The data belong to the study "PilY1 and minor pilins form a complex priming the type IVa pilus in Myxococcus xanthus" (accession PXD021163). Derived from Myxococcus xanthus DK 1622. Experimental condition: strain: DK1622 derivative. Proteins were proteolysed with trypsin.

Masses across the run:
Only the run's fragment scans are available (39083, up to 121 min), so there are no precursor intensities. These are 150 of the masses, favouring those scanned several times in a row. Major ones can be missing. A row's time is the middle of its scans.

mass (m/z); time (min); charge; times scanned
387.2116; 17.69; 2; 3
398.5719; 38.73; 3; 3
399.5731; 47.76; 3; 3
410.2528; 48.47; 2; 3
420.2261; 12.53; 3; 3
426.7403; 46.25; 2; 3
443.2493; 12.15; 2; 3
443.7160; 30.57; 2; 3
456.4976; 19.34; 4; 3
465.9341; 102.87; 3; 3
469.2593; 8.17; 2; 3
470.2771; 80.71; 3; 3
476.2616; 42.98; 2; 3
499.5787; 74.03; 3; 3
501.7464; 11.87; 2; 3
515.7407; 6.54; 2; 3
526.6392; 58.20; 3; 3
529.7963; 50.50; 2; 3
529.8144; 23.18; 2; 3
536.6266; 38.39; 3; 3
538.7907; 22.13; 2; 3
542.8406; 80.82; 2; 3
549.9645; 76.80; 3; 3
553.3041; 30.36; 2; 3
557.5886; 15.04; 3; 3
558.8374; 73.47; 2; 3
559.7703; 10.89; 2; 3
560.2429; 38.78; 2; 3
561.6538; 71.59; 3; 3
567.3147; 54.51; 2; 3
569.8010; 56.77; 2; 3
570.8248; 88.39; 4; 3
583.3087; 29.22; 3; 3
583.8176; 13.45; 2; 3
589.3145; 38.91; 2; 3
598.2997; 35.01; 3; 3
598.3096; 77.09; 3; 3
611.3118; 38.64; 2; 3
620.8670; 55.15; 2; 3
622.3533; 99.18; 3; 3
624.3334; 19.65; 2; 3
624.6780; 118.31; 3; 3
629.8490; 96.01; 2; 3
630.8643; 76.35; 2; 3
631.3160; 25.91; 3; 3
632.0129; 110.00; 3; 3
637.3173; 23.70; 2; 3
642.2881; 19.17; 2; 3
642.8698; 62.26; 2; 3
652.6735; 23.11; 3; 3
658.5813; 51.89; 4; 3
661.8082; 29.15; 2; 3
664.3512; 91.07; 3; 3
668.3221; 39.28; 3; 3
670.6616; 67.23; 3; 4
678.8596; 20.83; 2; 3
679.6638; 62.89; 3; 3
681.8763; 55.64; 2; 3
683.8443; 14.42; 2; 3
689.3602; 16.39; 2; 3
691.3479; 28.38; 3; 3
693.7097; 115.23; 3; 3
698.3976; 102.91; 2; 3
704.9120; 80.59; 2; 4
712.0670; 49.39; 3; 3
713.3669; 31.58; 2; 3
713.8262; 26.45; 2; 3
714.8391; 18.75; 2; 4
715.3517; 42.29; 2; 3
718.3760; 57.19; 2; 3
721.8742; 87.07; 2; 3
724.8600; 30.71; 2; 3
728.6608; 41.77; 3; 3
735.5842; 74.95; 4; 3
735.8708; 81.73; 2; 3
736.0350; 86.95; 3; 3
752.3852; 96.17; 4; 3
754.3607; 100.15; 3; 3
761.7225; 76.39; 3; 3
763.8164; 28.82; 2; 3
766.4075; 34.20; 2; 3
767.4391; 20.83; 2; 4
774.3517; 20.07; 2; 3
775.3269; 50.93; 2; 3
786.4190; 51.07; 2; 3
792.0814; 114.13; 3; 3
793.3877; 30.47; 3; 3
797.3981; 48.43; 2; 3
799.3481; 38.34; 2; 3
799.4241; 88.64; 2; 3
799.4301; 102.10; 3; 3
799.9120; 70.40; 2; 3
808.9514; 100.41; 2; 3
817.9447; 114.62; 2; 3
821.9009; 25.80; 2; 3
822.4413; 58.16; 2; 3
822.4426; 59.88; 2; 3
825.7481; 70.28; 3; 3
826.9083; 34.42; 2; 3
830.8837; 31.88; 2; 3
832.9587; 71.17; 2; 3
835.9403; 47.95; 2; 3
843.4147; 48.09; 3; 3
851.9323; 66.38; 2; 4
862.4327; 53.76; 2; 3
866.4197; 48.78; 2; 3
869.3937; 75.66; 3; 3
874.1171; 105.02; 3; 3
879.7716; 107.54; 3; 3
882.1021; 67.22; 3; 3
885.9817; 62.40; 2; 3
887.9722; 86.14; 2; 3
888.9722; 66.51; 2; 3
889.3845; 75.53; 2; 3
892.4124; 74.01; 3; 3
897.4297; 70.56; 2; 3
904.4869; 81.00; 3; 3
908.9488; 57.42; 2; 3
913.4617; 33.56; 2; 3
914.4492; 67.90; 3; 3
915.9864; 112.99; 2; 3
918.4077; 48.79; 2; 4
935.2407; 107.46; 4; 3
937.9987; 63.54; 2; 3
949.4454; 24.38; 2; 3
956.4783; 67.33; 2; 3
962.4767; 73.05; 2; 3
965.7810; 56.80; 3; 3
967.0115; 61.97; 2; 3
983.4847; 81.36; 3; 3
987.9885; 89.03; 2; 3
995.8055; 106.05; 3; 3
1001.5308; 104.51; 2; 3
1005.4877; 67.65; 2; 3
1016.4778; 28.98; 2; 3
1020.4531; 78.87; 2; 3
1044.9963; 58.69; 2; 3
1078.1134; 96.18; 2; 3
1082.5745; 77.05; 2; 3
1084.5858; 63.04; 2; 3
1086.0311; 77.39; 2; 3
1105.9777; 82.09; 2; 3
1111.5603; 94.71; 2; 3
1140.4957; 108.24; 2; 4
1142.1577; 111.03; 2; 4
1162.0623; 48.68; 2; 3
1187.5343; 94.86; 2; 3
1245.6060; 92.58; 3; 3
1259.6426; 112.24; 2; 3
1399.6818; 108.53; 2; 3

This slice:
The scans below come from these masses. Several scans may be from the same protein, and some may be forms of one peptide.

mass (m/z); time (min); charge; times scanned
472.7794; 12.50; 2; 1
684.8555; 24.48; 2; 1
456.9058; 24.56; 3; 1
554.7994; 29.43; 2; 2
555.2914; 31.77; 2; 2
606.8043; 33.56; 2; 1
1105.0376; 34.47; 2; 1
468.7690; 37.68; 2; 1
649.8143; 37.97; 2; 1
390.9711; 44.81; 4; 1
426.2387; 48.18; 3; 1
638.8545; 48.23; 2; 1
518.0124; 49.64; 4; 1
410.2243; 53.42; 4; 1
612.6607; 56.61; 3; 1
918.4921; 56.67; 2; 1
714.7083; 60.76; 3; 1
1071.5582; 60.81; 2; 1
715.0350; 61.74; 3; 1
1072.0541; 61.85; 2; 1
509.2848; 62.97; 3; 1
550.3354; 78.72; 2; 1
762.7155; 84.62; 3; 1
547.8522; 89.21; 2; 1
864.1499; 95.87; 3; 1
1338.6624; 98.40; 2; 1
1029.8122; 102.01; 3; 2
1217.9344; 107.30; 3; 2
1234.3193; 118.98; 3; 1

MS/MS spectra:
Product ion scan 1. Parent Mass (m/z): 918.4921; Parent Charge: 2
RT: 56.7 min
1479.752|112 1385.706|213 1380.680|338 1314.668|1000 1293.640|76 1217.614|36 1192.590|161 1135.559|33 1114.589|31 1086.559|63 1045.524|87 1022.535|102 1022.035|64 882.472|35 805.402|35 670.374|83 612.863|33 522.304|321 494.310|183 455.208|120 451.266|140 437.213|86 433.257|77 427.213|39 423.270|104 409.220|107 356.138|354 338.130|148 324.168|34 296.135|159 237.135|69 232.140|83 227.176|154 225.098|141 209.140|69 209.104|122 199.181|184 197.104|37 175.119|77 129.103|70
Candidate sequences: {"LLSHAPTAYSTLVSYGR": "90%"}
Protein: TIGR02265 family protein (MXAN_5830, Q1D056)
Peak identities:
y1 175.119
int(SH-CO) 197.104
a2 199.181
int(HA) 209.104
int(SH) 225.098
b2 227.176
y2 232.140
int(SHA) 296.135
int(LSHA) 409.220
a4 423.270
b4-H2O 433.257
b4 451.266
a5 494.310
b5 522.304
y15++ 805.402
y8 882.472
y9 1045.524
y11 1217.614
y12 1314.668
y13 1385.706

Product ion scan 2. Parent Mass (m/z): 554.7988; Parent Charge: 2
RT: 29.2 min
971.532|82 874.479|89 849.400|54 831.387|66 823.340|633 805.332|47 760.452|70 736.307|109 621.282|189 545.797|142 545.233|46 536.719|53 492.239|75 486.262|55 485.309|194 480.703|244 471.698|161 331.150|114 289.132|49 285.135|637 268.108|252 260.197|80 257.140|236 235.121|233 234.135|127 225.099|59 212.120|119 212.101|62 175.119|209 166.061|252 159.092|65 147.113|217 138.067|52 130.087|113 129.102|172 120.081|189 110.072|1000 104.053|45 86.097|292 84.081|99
Candidate sequences: {"HPNAGFPGALK": "99%"}
Protein: Large ribosomal subunit protein uL13 (rplM, Q1DAU5)
Peak identities:
imm K-NH3 84.081
imm L/I 86.097
imm H 110.072
imm F 120.081
y1-H2O 129.102
y1-NH3 130.087
y1 147.113
int(PN) 212.101
b2 235.121
y2 260.197
b3-H2O 331.150
y5 485.309
parent-H2O++ 545.797
b9-H2O 831.387
b9 849.400
y9 874.479
y10 971.532
Probable co-eluting peptide: FHSDEWMR (2+, m/z 554.24): y1 175.119, b2 285.135, y3 492.239, y4 621.282, y5 736.307, y6 823.340

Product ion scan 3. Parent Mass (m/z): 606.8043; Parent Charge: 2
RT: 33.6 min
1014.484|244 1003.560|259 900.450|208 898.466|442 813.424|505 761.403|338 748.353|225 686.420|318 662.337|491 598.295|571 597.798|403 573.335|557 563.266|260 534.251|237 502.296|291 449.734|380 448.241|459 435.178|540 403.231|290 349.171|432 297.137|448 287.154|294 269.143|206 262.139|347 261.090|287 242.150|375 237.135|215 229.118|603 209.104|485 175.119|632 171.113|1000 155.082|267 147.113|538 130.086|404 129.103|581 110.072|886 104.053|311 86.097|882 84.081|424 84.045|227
Candidate sequences: {"QWHVVDVSDK": "99%"}
Protein: Large ribosomal subunit protein uL13 (rplM, Q1DAU5)
Peak identities:
imm Q-NH3 84.045
imm K-NH3 84.081
imm H 110.072
y1-H2O 129.103
y1-NH3 130.086
y1 147.113
int(HV) 237.135
y2 262.139
a2 287.154
b2-H2O 297.137
y3 349.171
b3-NH3 435.178
y4 448.241
y8++ 449.734
b4-NH3 534.251
y5 563.266
parent-H2O++ 597.798
parent-NH3++ 598.295
y6 662.337
y7 761.403
y8 898.466

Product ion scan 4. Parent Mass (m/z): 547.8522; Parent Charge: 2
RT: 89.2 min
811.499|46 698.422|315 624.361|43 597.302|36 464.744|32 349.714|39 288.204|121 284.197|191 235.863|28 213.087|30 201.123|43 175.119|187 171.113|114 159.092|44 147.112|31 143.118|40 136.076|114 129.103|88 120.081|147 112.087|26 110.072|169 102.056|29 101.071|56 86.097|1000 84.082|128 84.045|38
Candidate sequences: {"GLILPVVDLR": "99%"}
Protein: Chemotaxis protein CheW (BHS09_23555, A0AAE6G2C1)
Peak identities:
imm L/I 86.097
imm R-NH3 112.087
a2 143.118
b2 171.113
y1 175.119
b3 284.197
y2 288.204
y6++ 349.714
y6 698.422
y7 811.499

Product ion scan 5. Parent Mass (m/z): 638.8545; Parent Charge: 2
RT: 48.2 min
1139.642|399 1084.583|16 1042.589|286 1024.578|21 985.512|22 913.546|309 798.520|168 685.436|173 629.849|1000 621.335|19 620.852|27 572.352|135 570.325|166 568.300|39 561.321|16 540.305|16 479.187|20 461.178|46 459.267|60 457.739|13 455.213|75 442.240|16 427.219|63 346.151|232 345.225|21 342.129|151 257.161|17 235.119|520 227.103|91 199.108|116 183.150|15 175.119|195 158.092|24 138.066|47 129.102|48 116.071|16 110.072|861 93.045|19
Candidate sequences: {"HPEDIIINAVR": "99%"}
Protein: Large ribosomal subunit protein uL13 (rplM, Q1DAU5)
Peak identities:
imm H 110.072
y1-NH3 158.092
y1 175.119
int(PE-CO) 199.108
int(PE) 227.103
b2 235.119
y2-NH3 257.161
int(PED) 342.129
y3 345.225
b3-H2O 346.151
y4-NH3 442.240
int(PEDI) 455.213
b8-H2O++ 457.739
y4 459.267
b4-H2O 461.178
b4 479.187
y10-H2O++ 561.321
int(PEDII) 568.300
y10++ 570.325
y5 572.352
parent-H2O++ 629.849
y6 685.436
y7 798.520
y8 913.546
b9-H2O 985.512
y9-H2O 1024.578
y9 1042.589
b10-H2O 1084.583
y10 1139.642

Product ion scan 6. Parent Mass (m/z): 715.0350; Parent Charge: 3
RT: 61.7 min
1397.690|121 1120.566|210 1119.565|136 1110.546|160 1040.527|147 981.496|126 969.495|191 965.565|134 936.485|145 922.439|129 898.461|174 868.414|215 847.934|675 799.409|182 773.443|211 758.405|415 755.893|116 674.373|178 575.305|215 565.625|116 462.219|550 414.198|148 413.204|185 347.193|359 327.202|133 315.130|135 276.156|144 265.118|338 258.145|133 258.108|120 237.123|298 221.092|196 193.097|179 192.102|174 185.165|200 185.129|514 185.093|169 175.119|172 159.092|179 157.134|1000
Candidate sequences: {"AIYTPSIDTGDHVVVIN[+0.9840]AEK": "99%"}
Protein: Large ribosomal subunit protein uL13 (rplM, Q1DAU5)
Peak identities:
a2 157.134
int(PS) 185.093
b2 185.129
int(YT-CO) 237.123
y2-H2O 258.145
int(YT) 265.118
y2 276.156
y3 347.193
int(PSID) 413.204
y4 462.219
y5 575.305
y6 674.373
y14++ 755.893
y7 773.443
y15++ 799.409
y16++ 847.934
y17++ 898.461
y13 1397.690

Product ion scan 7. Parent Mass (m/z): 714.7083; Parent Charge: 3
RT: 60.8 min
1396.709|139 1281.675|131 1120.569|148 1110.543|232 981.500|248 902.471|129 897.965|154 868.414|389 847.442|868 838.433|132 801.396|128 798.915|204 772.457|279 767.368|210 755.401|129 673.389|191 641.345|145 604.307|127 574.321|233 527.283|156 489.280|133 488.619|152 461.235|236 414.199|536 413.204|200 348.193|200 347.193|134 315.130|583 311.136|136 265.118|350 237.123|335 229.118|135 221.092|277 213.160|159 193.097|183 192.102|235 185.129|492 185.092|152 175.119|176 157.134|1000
Relative to scan 6, this peptide measures about 0.98 Da lighter. Shared peaks include that scan's b2 and y3. Moved by the same mass: that scan's y4 to 461.235, y5 to 574.321, y6 to 673.389, y7 to 772.457, y13 to 1396.709.
Candidate sequences: {"AIYTPSIDTGDHVVVINAEK": "99%"}
Protein: Large ribosomal subunit protein uL13 (rplM, Q1DAU5)
Peak identities:
a2 157.134
int(PS) 185.092
b2 185.129
int(VI) 213.160
int(ID) 229.118
int(YT-CO) 237.123
int(YT) 265.118
int(NAE) 315.130
y3 347.193
b3 348.193
int(PSID) 413.204
y4 461.235
y5 574.321
y12++ 641.345
y6 673.389
y14++ 755.401
y7 772.457
y15++ 798.915
y16-H2O++ 838.433
y16++ 847.442
y17++ 897.965
y12 1281.675
y13 1396.709
Probable co-eluting peptide: GYVELTYDLSNR (2+, m/z 715.35): y1 175.119, b2 221.092, y4 489.280, y5 604.307, y6 767.368, y7 868.414, y8 981.500, y9 1110.543

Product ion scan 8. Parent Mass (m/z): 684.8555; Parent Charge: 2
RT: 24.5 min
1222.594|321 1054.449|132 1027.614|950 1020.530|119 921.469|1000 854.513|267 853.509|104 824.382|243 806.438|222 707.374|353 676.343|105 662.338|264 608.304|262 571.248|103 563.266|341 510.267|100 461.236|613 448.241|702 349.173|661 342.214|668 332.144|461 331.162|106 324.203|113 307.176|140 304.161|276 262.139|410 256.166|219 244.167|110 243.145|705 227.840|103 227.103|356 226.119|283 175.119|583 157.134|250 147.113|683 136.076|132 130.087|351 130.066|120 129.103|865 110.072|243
Compared with scan 3, the neutral mass is about 156.10 Da heavier. Shared peaks include that scan's y1, y2, y3, y4, y5 and y6.
Candidate sequences: {"RQWHVVDVSDK": "99%"}
Protein: Large ribosomal subunit protein uL13 (rplM, Q1DAU5)
Peak identities:
imm H 110.072
y1-H2O 129.103
y1-NH3 130.087
y1 147.113
y2 262.139
y3-H2O 331.162
y3-NH3 332.144
y3 349.173
y4 448.241
b7++ 461.236
y5 563.266
b4 608.304
y6 662.338
parent-NH3++ 676.343
b5 707.374
b6 806.438
b7 921.469
b8 1020.530
b10 1222.594

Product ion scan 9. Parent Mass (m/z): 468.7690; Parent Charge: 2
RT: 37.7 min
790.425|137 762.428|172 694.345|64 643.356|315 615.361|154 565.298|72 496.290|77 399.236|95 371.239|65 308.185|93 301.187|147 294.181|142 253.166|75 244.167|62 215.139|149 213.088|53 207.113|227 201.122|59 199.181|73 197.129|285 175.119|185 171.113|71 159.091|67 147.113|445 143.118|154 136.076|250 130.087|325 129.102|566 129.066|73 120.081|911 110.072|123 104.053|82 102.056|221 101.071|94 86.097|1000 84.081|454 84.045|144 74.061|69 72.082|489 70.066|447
Candidate sequences: {"LREPFFK": "99%"}
Protein: TIGR02265 family protein (MXAN_5830, Q1D056)
Peak identities:
imm P 70.066
imm E-H2O 84.045
imm K-NH3 84.081
imm L/I 86.097
imm E 102.056
imm F 120.081
y1-H2O 129.102
y1-NH3 130.087
y1 147.113
b2-NH3 253.166
y2 294.181
a3 371.239
b3 399.236
b4 496.290
a5 615.361
b5 643.356
a6 762.428
b6 790.425

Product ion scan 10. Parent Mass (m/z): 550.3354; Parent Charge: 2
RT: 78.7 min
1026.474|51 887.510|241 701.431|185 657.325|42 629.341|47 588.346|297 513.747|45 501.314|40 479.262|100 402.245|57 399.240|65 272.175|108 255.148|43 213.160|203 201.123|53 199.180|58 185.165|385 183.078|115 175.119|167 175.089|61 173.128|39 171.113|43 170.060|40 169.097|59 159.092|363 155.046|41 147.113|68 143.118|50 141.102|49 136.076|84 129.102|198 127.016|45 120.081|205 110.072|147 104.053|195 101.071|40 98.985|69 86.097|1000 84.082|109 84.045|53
Candidate sequences: {"LVWLSVAGVR": "99%"}
Protein: Leucine-rich repeat domain protein (MXAN_4062, Q1D533)
Peak identities:
imm L/I 86.097
int(VA-CO) 143.118
imm W 159.092
int(VA) 171.113
int(LS-CO) 173.128
y1 175.119
a2 185.165
int(LS) 201.123
b2 213.160
b3 399.240
y4 402.245
y5 501.314
y6 588.346
y7 701.431
y8 887.510

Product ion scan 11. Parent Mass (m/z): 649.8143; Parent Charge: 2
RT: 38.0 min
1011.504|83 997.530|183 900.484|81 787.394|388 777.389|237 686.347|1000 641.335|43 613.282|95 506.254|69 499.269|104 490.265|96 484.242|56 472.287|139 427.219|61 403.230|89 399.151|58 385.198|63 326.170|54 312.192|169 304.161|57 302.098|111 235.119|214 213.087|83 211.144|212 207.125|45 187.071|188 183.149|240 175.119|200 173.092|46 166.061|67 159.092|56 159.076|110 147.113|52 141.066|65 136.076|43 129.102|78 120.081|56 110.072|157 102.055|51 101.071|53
Candidate sequences: {"GEDPLTPADVER": "99%"}
Protein: 2-hydroxychromene-2-carboxylate isomerase (MXAN_5885, Q1D001)
Peak identities:
imm E 102.055
a2 159.076
y1 175.119
int(PL-CO) 183.149
b2 187.071
int(PL) 211.144
int(DP) 213.087
b3 302.098
y2 304.161
int(PLT) 312.192
int(DPL) 326.170
y7-H2O++ 385.198
b4 399.151
y3 403.230
int(DPLT) 427.219
y9-H2O++ 490.265
y9++ 499.269
b6 613.282
y6 686.347
y7 787.394
y8 900.484
y9 997.530

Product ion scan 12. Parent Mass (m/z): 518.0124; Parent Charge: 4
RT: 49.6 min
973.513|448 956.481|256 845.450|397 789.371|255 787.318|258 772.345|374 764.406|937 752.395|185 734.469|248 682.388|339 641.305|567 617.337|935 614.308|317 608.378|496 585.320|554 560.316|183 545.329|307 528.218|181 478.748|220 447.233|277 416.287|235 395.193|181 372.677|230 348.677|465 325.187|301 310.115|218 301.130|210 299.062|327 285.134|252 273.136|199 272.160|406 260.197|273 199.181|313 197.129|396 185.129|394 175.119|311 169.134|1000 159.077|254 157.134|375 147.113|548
Candidate sequences: {"LAFHGDMQPVQYHEGVLK": "99%"}
Protein: TIGR02265 family protein (MXAN_5830, Q1D056)
Peak identities:
y1 147.113
a2 157.134
b2 185.129
y2 260.197
int(HGD) 310.115
int(QPV) 325.187
y4 416.287
y8-NH3++ 478.748
y5 545.329
y10++ 585.320
b6 641.305
y6 682.388
b7 772.345
y7 845.450
y8-NH3 956.481
y8 973.513
Probable co-eluting peptide: TGLFGIQGSR (2+, m/z 518.28): b2 159.077, y1 175.119, b3 272.160, y4 447.233, y5 560.316, y6 617.337, y7 764.406

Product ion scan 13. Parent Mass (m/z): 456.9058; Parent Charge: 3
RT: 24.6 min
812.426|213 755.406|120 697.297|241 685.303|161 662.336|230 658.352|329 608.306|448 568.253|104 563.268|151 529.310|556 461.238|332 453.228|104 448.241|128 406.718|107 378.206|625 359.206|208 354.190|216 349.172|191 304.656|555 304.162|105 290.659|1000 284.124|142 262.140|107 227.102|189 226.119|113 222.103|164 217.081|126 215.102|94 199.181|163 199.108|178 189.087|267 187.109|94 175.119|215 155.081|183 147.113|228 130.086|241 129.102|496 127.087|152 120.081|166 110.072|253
Same neutral mass as scan 8, in a different charge state and at about the same time. Recurring here: that scan's b4, b7++, y1, y2, y3, y4, y5 and y6.
Candidate sequences: {"RQWHVVDVSDK": "99%"}
Protein: Large ribosomal subunit protein uL13 (rplM, Q1DAU5)
Peak identities:
imm H 110.072
y1-H2O 129.102
y1-NH3 130.086
y1 147.113
y2 262.140
b4++ 304.656
y3 349.172
b5++ 354.190
y4 448.241
b7++ 461.238
y5 563.268
b4 608.306
y6 662.336

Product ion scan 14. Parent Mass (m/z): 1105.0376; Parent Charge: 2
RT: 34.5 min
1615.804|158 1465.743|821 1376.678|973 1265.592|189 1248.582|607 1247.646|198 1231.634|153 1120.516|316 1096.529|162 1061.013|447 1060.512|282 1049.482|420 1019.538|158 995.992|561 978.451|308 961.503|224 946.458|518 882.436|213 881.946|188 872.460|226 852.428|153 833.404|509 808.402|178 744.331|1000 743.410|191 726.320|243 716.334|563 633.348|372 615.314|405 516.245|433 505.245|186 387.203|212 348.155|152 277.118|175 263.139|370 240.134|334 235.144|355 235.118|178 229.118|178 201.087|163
Candidate sequences: {"VYAGDTHPHAAQKPAAFEVEA": "99%"}
Protein: Large ribosomal subunit protein uL13 (rplM, Q1DAU5)
Peak identities:
y2-H2O 201.087
int(EV) 229.118
int(HP) 235.118
a2 235.144
int(PAA) 240.134
b2 263.139
int(FE) 277.118
int(AFE) 348.155
int(PAAF) 387.203
int(PAAFE) 516.245
int(PAAFEV) 615.314
int(PHAAQK) 633.348
a7 716.334
b7-H2O 726.320
b7 744.331
b16++ 808.402
y8 833.404
y16++ 852.428
b18++ 946.458
y9 961.503
b9 978.451
b19++ 995.992
b10 1049.482
b20++ 1060.512
b20++ M+1 1061.013
parent-NH3++ 1096.529
b11 1120.516
y12 1231.634
b12 1248.582
b13 1376.678
y14 1465.743
b16 1615.804

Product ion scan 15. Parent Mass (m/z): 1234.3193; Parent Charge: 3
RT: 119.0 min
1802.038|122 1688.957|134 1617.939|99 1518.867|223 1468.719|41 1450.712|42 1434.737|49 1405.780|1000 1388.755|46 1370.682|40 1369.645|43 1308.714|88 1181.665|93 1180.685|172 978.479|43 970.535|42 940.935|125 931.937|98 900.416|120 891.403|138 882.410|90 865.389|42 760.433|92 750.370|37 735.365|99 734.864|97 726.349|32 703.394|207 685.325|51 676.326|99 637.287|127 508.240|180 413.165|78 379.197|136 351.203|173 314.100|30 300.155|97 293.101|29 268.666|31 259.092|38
Candidate sequences: {"QPGLEELDLSDTAVDDTVLAVLPGAPLHTLNLSGTK selected as M+1": "90%"}
Protein: Leucine-rich repeat domain protein (MXAN_4062, Q1D533)
Peak identities:
int(EE) 259.092
int(GLE) 300.155
b4-NH3 379.197
b5-NH3 508.240
b6-NH3 637.287
y14++ 703.394
b7-NH3 750.370
b8-NH3 865.389
b8 882.410
y9 970.535
b9-NH3 978.479
y11 1180.685
y13 1308.714
b13 1369.645
y14-NH3 1388.755
y14 1405.780
b14-H2O 1450.712
b14 1468.719
y15 1518.867
y16 1617.939
y17 1688.957
y18 1802.038

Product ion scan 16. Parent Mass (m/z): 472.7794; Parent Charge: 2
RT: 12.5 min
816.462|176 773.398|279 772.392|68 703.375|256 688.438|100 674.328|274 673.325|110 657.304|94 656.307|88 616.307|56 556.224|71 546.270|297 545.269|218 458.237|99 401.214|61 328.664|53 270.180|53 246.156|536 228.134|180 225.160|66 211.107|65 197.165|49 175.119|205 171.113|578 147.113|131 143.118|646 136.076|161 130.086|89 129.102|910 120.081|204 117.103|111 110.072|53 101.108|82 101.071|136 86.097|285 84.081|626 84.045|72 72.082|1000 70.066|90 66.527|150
Candidate sequences: {"KLGVEAATR": "90%"}
Protein: TIGR02265 family protein (MXAN_5830, Q1D056)
Peak identities:
imm V 72.082
imm E-H2O 84.045
imm K-NH3 84.081
imm L/I 86.097
a1 101.108
y1 175.119
b2-NH3 225.160
y4-NH3 401.214
y7 703.375
y8 816.462
Probable co-eluting peptide: AVVQSPDAR (2+, m/z 471.75): b2 171.113, y2 246.156, b3 270.180, y4 458.237, y5 545.269, y6 673.325, y7 772.392

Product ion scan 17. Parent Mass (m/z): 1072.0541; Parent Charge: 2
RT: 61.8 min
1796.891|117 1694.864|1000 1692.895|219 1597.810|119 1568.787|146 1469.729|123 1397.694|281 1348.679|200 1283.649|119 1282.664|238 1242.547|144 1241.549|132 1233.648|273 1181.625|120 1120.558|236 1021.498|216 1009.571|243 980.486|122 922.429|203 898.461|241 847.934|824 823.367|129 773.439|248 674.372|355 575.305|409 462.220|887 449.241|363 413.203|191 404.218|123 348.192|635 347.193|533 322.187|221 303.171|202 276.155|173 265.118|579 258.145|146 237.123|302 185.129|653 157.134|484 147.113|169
Same neutral mass as scan 6, at another charge and at about the same time. Shared peaks include scan 6's y3, y4, y5, y6, y7, y13, y16++ and y17++.
Candidate sequences: {"AIYTPSIDTGDHVVVIN[+0.9840]AEK": "99%"}
Protein: Large ribosomal subunit protein uL13 (rplM, Q1DAU5)
Peak identities:
y1 147.113
a2 157.134
b2 185.129
int(YT-CO) 237.123
y2-H2O 258.145
int(YT) 265.118
y2 276.155
y3 347.193
b3 348.192
int(PSID) 413.203
b4 449.241
y4 462.220
y5 575.305
y6 674.372
y7 773.439
y16++ 847.934
y17++ 898.461
y9 1009.571
y11 1181.625
y12 1282.664
y13 1397.694
b14 1469.729
b15 1568.787
y15 1597.810
y16 1694.864

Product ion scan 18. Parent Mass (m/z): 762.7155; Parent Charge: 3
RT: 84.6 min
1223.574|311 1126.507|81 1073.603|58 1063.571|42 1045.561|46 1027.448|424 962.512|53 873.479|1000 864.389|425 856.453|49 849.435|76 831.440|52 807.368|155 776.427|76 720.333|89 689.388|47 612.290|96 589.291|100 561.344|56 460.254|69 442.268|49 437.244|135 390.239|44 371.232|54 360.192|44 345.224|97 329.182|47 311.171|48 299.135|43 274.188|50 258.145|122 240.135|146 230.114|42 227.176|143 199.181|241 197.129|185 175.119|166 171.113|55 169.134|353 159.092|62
Candidate sequences: {"LLYATSEALTPVYGSMEDAVR": "99%"}
Protein: TIGR02265 family protein (MXAN_5830, Q1D056)
Peak identities:
int(PV-CO) 169.134
int(AV) 171.113
y1 175.119
int(PV) 197.129
a2 199.181
b2 227.176
y2 274.188
y3 345.224
int(PVY) 360.192
b3 390.239
y4 460.254
y5 589.291
y11++ 612.290
y6 720.333
y7 807.368
b8 849.435
y8 864.389
b9 962.512
y9 1027.448
b10-H2O 1045.561
b10 1063.571
y11 1223.574

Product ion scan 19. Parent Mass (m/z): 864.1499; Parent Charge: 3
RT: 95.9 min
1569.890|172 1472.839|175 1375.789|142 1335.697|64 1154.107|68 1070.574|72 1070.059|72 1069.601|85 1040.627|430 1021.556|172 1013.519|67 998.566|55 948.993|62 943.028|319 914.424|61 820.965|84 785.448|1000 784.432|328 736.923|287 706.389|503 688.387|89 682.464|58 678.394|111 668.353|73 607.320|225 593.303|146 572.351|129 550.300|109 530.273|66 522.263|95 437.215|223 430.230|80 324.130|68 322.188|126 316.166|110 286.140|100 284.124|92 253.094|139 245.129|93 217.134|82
Candidate sequences: {"IAHDLGVPFAPPPTHPFNPLLALR": "90%"}
Protein: 2-hydroxychromene-2-carboxylate isomerase (MXAN_5885, Q1D001)
Peak identities:
int(PF-CO) 217.134
int(PF) 245.129
int(HD) 253.094
int(DLG) 286.140
int(PFA) 316.166
b3 322.188
int(AHD) 324.130
b4 437.215
int(PPPTH) 530.273
b5 550.300
b6 607.320
a7 678.394
y6 682.464
b7 706.389
y13++ 736.923
y14++ 785.448
y15++ 820.965
y17++ 943.028
b10 1021.556
y9 1040.627
y12 1375.789
y13 1472.839
y14 1569.890

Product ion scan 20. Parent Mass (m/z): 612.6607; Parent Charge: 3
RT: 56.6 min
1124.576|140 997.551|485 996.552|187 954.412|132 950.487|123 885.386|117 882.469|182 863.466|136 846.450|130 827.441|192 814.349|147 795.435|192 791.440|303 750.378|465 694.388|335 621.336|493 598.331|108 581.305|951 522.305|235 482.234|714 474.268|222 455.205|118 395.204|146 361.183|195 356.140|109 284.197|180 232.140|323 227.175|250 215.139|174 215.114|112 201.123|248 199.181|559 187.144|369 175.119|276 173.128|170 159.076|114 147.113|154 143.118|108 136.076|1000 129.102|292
The same neutral mass as scan 1, in a different charge state and at about the same time. The peaks in common include that scan's b2, b5, y1, y2 and y8.
Candidate sequences: {"LLSHAPTAYSTLVSYGR": "99%"}
Protein: TIGR02265 family protein (MXAN_5830, Q1D056)
Peak identities:
imm Y 136.076
int(LS-CO) 173.128
y1 175.119
int(TL-CO) 187.144
a2 199.181
int(LS) 201.123
y2-NH3 215.114
int(TL) 215.139
b2 227.175
y2 232.140
y3 395.204
y4 482.234
b5 522.305
y5 581.305
y6 694.388
b8 791.440
y7 795.435
y8 882.469
b11-H2O 1124.576
Probable co-eluting peptide: MSHVSTGGGASLEFLEGR (3+, m/z 612.30): b3 356.140, y3 361.183, b4 455.205, y4 474.268, y5 621.336, y6 750.378, b9 814.349, y7 863.466, b10 885.386

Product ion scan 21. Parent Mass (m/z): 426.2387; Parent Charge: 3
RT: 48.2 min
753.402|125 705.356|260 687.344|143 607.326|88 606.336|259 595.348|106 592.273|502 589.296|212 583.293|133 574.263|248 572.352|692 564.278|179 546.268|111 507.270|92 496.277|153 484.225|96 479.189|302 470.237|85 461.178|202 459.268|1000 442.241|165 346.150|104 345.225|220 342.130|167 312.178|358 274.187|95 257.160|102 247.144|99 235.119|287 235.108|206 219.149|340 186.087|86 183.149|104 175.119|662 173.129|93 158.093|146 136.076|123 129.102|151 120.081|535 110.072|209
The same neutral mass as scan 5, at another charge and at about the same time. The peaks in common include scan 5's b2, b4, y1, y3, y4 and y5.
Candidate sequences: {"HPEDIIINAVR": "99%"}
Protein: Large ribosomal subunit protein uL13 (rplM, Q1DAU5)
Peak identities:
imm H 110.072
y1-NH3 158.093
y1 175.119
int(NA) 186.087
b2 235.119
y2-NH3 257.160
y2 274.187
int(PED) 342.130
y3 345.225
b3-H2O 346.150
y4-NH3 442.241
y4 459.268
b4-H2O 461.178
b4 479.189
a5 564.278
y5 572.352
b5-H2O 574.263
b5 592.273
b6-H2O 687.344
b6 705.356
Probable co-eluting peptide: VFVNFAR (2+, m/z 426.74): b2 247.144, y4 507.270, y5 606.336, b5 607.326, y6 753.402

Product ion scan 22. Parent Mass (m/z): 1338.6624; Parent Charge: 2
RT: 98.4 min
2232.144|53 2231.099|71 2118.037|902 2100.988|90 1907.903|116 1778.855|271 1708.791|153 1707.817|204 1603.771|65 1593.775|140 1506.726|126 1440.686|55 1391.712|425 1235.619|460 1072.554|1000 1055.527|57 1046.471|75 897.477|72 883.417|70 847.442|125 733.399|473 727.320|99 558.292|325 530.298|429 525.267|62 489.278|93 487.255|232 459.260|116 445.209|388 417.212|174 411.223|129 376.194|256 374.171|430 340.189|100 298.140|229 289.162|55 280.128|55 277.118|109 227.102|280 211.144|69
Candidate sequences: no reliable match

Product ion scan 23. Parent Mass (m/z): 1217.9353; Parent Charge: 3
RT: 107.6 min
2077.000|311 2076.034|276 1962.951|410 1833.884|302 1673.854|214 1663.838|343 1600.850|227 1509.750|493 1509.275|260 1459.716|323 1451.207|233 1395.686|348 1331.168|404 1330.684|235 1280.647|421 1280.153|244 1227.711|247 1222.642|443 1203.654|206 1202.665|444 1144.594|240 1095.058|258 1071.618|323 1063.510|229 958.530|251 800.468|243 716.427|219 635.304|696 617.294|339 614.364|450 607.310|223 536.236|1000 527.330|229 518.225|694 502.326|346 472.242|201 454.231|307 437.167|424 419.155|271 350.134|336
Candidate sequences: none found

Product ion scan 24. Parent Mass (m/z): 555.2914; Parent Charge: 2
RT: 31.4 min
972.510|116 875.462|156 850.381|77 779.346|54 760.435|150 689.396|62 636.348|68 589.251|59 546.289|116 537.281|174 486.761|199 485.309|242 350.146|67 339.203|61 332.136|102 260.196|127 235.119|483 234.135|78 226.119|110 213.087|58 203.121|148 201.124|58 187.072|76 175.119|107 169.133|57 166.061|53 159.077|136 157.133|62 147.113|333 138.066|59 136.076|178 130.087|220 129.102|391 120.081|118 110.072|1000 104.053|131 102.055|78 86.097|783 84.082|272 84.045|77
Against scan 2, this peptide measures about 0.99 Da heavier. Shared peaks include that scan's b2, y1, y2 and y5. Shifted by that mass: that scan's b9 to 850.381, y9 to 875.462, y10 to 972.510.
Candidate sequences: {"HPN[+0.9840]AGFPGALK": "99%"}
Protein: Large ribosomal subunit protein uL13 (rplM, Q1DAU5)
Peak identities:
imm K-NH3 84.082
imm L/I 86.097
imm H 110.072
imm F 120.081
y1-H2O 129.102
y1-NH3 130.087
y1 147.113
int(N[+0.9840]A-CO) 159.077
int(N[+0.9840]A) 187.072
int(PN[+0.9840]) 213.087
int(PGA) 226.119
b2 235.119
y2 260.196
b3-H2O 332.136
int(PGAL) 339.203
b3 350.146
y5 485.309
y10++ 486.761
parent-H2O++ 546.289
y7 689.396
y8 760.435
b8 779.346
b9 850.381
y9 875.462
y10 972.510

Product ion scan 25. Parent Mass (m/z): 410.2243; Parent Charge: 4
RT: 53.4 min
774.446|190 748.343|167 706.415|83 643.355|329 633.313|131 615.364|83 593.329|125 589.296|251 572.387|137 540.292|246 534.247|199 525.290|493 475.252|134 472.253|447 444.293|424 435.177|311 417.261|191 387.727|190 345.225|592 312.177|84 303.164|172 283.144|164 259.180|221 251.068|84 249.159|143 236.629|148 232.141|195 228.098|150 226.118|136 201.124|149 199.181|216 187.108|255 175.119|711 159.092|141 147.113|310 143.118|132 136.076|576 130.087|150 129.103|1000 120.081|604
Candidate sequences: {"QWHVVDVSDKVLGR": "90%"}
Protein: Large ribosomal subunit protein uL13 (rplM, Q1DAU5)
Peak identities:
imm W 159.092
y1 175.119
y2 232.141
y3 345.225
y7++ 387.727
b3-NH3 435.177
y4 444.293
b4-NH3 534.247
y5 572.387
b5-NH3 633.313
b6-NH3 748.343
y7 774.446

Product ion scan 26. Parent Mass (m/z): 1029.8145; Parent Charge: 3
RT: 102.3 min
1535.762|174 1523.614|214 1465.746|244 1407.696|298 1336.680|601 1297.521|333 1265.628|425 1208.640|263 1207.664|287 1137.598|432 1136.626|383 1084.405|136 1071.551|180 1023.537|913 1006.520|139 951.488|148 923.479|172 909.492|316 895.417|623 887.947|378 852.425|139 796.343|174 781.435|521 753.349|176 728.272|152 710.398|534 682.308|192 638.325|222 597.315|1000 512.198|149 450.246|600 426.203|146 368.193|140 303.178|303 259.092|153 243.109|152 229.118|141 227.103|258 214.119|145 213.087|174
Candidate sequences: unidentified
Several fragments fit a peptide of similar m/z: TLAPAAQAAGAWVVDASSAFR (2+, m/z 1030.53): y6 638.325, y7 753.349, y8 852.425, y9 951.488, b13 1208.640, y12 1265.628, y14 1407.696, y15 1535.762

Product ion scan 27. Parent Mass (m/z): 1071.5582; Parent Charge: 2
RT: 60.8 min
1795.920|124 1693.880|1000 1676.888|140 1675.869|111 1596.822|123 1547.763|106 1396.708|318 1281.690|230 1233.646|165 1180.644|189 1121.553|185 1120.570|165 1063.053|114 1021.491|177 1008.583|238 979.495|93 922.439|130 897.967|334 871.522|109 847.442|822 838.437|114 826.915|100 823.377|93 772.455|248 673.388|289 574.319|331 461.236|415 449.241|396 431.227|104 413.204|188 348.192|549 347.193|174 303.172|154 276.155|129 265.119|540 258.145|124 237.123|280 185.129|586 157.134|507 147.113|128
The same neutral mass as scan 7, at another charge and at about the same time. The peaks in common include scan 7's y4, y5, y6, y7, y12, y13, y16++ and y17++.
Candidate sequences: {"AIYTPSIDTGDHVVVINAEK": "99%"}
Protein: Large ribosomal subunit protein uL13 (rplM, Q1DAU5)
Peak identities:
y1 147.113
a2 157.134
b2 185.129
int(YT-CO) 237.123
y2-H2O 258.145
int(YT) 265.119
y2 276.155
y3 347.193
b3 348.192
int(PSID) 413.204
b4-H2O 431.227
b4 449.241
y4 461.236
y5 574.319
y6 673.388
y7 772.455
y16-H2O++ 838.437
y16++ 847.442
y8 871.522
y17++ 897.967
y18++ 979.495
y9 1008.583
parent-NH3++ 1063.053
y11 1180.644
y12 1281.690
y13 1396.708
y15 1596.822
y16-H2O 1675.869
y16 1693.880
b17 1795.920

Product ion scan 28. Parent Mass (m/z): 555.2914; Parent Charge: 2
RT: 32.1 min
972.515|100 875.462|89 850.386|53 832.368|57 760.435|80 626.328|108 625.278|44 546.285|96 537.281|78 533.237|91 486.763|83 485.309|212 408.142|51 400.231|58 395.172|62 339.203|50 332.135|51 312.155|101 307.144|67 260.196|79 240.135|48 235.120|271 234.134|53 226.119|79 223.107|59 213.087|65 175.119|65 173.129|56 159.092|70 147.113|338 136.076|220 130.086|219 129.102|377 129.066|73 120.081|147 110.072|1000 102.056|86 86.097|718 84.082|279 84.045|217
The same precursor as scan 24. Recurring here: scan 24's b9, y1, y2, y5, y8, y9, y10 and y10++.
Candidate sequences: {"HPN[+0.9840]AGFPGALK": "99%"}
Protein: Large ribosomal subunit protein uL13 (rplM, Q1DAU5)
Peak identities:
imm K-NH3 84.082
imm L/I 86.097
imm H 110.072
imm F 120.081
int(AG) 129.066
y1-H2O 129.102
y1-NH3 130.086
y1 147.113
int(PN[+0.9840]) 213.087
int(PGA) 226.119
b2 235.120
y2 260.196
b3-H2O 332.135
int(PGAL) 339.203
y5 485.309
y10++ 486.763
parent-H2O++ 546.285
b6 625.278
y8 760.435
b9-H2O 832.368
b9 850.386
y9 875.462
y10 972.515

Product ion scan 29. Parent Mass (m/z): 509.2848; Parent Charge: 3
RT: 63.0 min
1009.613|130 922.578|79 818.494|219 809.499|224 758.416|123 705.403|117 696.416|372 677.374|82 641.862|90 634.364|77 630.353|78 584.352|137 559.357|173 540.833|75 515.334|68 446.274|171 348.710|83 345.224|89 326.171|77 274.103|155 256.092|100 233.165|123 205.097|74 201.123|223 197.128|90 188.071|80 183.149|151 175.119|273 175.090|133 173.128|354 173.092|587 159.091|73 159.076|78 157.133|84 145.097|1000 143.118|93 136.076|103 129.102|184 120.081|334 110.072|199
Candidate sequences: {"TAASDASLLHITGLR": "99%"}
Protein: Leucine-rich repeat domain protein (MXAN_4062, Q1D533)
Peak identities:
imm H 110.072
a2 145.097
int(AS) 159.076
b2 173.092
int(SL-CO) 173.128
y1 175.119
int(SL) 201.123
int(ASD-H2O) 256.092
int(ASD) 274.103
y3 345.224
y6++ 348.710
y4 446.274
y10++ 540.833
y5 559.357
y12++ 641.862
y13++ 677.374
y6 696.416
y7 809.499
y8 922.578
y9 1009.613

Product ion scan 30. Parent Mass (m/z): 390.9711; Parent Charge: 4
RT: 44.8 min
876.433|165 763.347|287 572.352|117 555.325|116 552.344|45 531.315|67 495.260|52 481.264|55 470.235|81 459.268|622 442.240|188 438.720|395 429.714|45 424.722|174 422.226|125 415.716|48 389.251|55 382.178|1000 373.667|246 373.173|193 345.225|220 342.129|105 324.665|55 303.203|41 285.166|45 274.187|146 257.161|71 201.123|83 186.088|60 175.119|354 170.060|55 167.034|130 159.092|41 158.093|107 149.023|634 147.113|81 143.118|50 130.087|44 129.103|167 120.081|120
Against scan 5, this peptide measures about 284.16 Da heavier. The peaks in common include that scan's y1, y3, y4 and y5. Moved by the same mass: scan 5's b4 to 763.347 (b6 here).
Candidate sequences: {"QRHPEDIIINAVR": "99%"}
Protein: Large ribosomal subunit protein uL13 (rplM, Q1DAU5)
Peak identities:
y1-NH3 158.093
y1 175.119
int(NA) 186.088
y2-NH3 257.161
y2 274.187
b2 285.166
b5++ 324.665
int(PED) 342.129
y3 345.225
b6-H2O++ 373.173
b6-NH3++ 373.667
b6++ 382.178
b3 422.226
b7-H2O++ 429.714
b7++ 438.720
y4-NH3 442.240
y4 459.268
b8++ 495.260
y5-NH3 555.325
y5 572.352
b6 763.347
b7 876.433

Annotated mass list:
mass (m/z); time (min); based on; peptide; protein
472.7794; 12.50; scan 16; KLGVEAATR; TIGR02265 family protein (Q1D056)
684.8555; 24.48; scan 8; RQWHVVDVSDK; rplM
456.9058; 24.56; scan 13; RQWHVVDVSDK; rplM
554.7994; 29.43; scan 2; HPNAGFPGALK; rplM
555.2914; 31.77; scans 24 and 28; HPN[+0.9840]AGFPGALK; rplM
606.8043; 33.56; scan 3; QWHVVDVSDK; rplM
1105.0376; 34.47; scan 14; VYAGDTHPHAAQKPAAFEVEA; rplM
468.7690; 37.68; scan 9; LREPFFK; TIGR02265 family protein (Q1D056)
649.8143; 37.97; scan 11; GEDPLTPADVER; 2-hydroxychromene-2-carboxylate isomerase (Q1D001)
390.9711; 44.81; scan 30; QRHPEDIIINAVR; rplM
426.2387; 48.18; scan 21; HPEDIIINAVR; rplM
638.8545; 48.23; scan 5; HPEDIIINAVR; rplM
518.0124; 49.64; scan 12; LAFHGDMQPVQYHEGVLK; TIGR02265 family protein (Q1D056)
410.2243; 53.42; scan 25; QWHVVDVSDKVLGR; rplM
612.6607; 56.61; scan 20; LLSHAPTAYSTLVSYGR; TIGR02265 family protein (Q1D056)
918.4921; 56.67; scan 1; LLSHAPTAYSTLVSYGR; TIGR02265 family protein (Q1D056)
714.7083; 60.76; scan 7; AIYTPSIDTGDHVVVINAEK; rplM
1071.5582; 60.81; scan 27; AIYTPSIDTGDHVVVINAEK; rplM
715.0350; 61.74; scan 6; AIYTPSIDTGDHVVVIN[+0.9840]AEK; rplM
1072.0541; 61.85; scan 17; AIYTPSIDTGDHVVVIN[+0.9840]AEK; rplM
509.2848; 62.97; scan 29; TAASDASLLHITGLR; Leucine-rich repeat domain protein (Q1D533)
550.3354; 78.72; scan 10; LVWLSVAGVR; Leucine-rich repeat domain protein (Q1D533)
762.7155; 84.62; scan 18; LLYATSEALTPVYGSMEDAVR; TIGR02265 family protein (Q1D056)
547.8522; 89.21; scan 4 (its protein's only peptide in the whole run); GLILPVVDLR; Chemotaxis protein CheW (A0AAE6G2C1) (rests on one peptide)
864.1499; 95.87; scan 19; IAHDLGVPFAPPPTHPFNPLLALR; 2-hydroxychromene-2-carboxylate isomerase (Q1D001)
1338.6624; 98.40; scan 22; unknown; -
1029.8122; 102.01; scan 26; unknown; -
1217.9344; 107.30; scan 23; unknown; -
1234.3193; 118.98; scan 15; QPGLEELDLSDTAVDDTVLAVLPGAPLHTLNLSGTK selected as M+1; Leucine-rich repeat domain protein (Q1D533)

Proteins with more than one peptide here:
- Scans 1, 9, 12, 16, 18 and 20: 5 peptides of TIGR02265 family protein (MXAN_5830, Q1D056). These scans cover residues 36-51, 68-88, 119-135 and 148-165 of its 194 residues.
- Scans 2, 3, 5, 6, 7, 8, 13, 14, 17, 21, 24, 25, 27, 28 and 30: 8 peptides of Large ribosomal subunit protein uL13 (rplM, Q1DAU5). These scans cover residues 18-32, 47-66, 82-92, 101-113 and 131-151 of its 151 residues.
- Scans 10, 15 and 29: 3 peptides of Leucine-rich repeat domain protein (MXAN_4062, Q1D533). These scans cover residues 233-268, 291-305 and 548-557 of its 624 residues.
- Scans 11 and 19: 2 peptides of 2-hydroxychromene-2-carboxylate isomerase (MXAN_5885, Q1D001). These scans cover residues 71-94 and 196-207 of its 218 residues.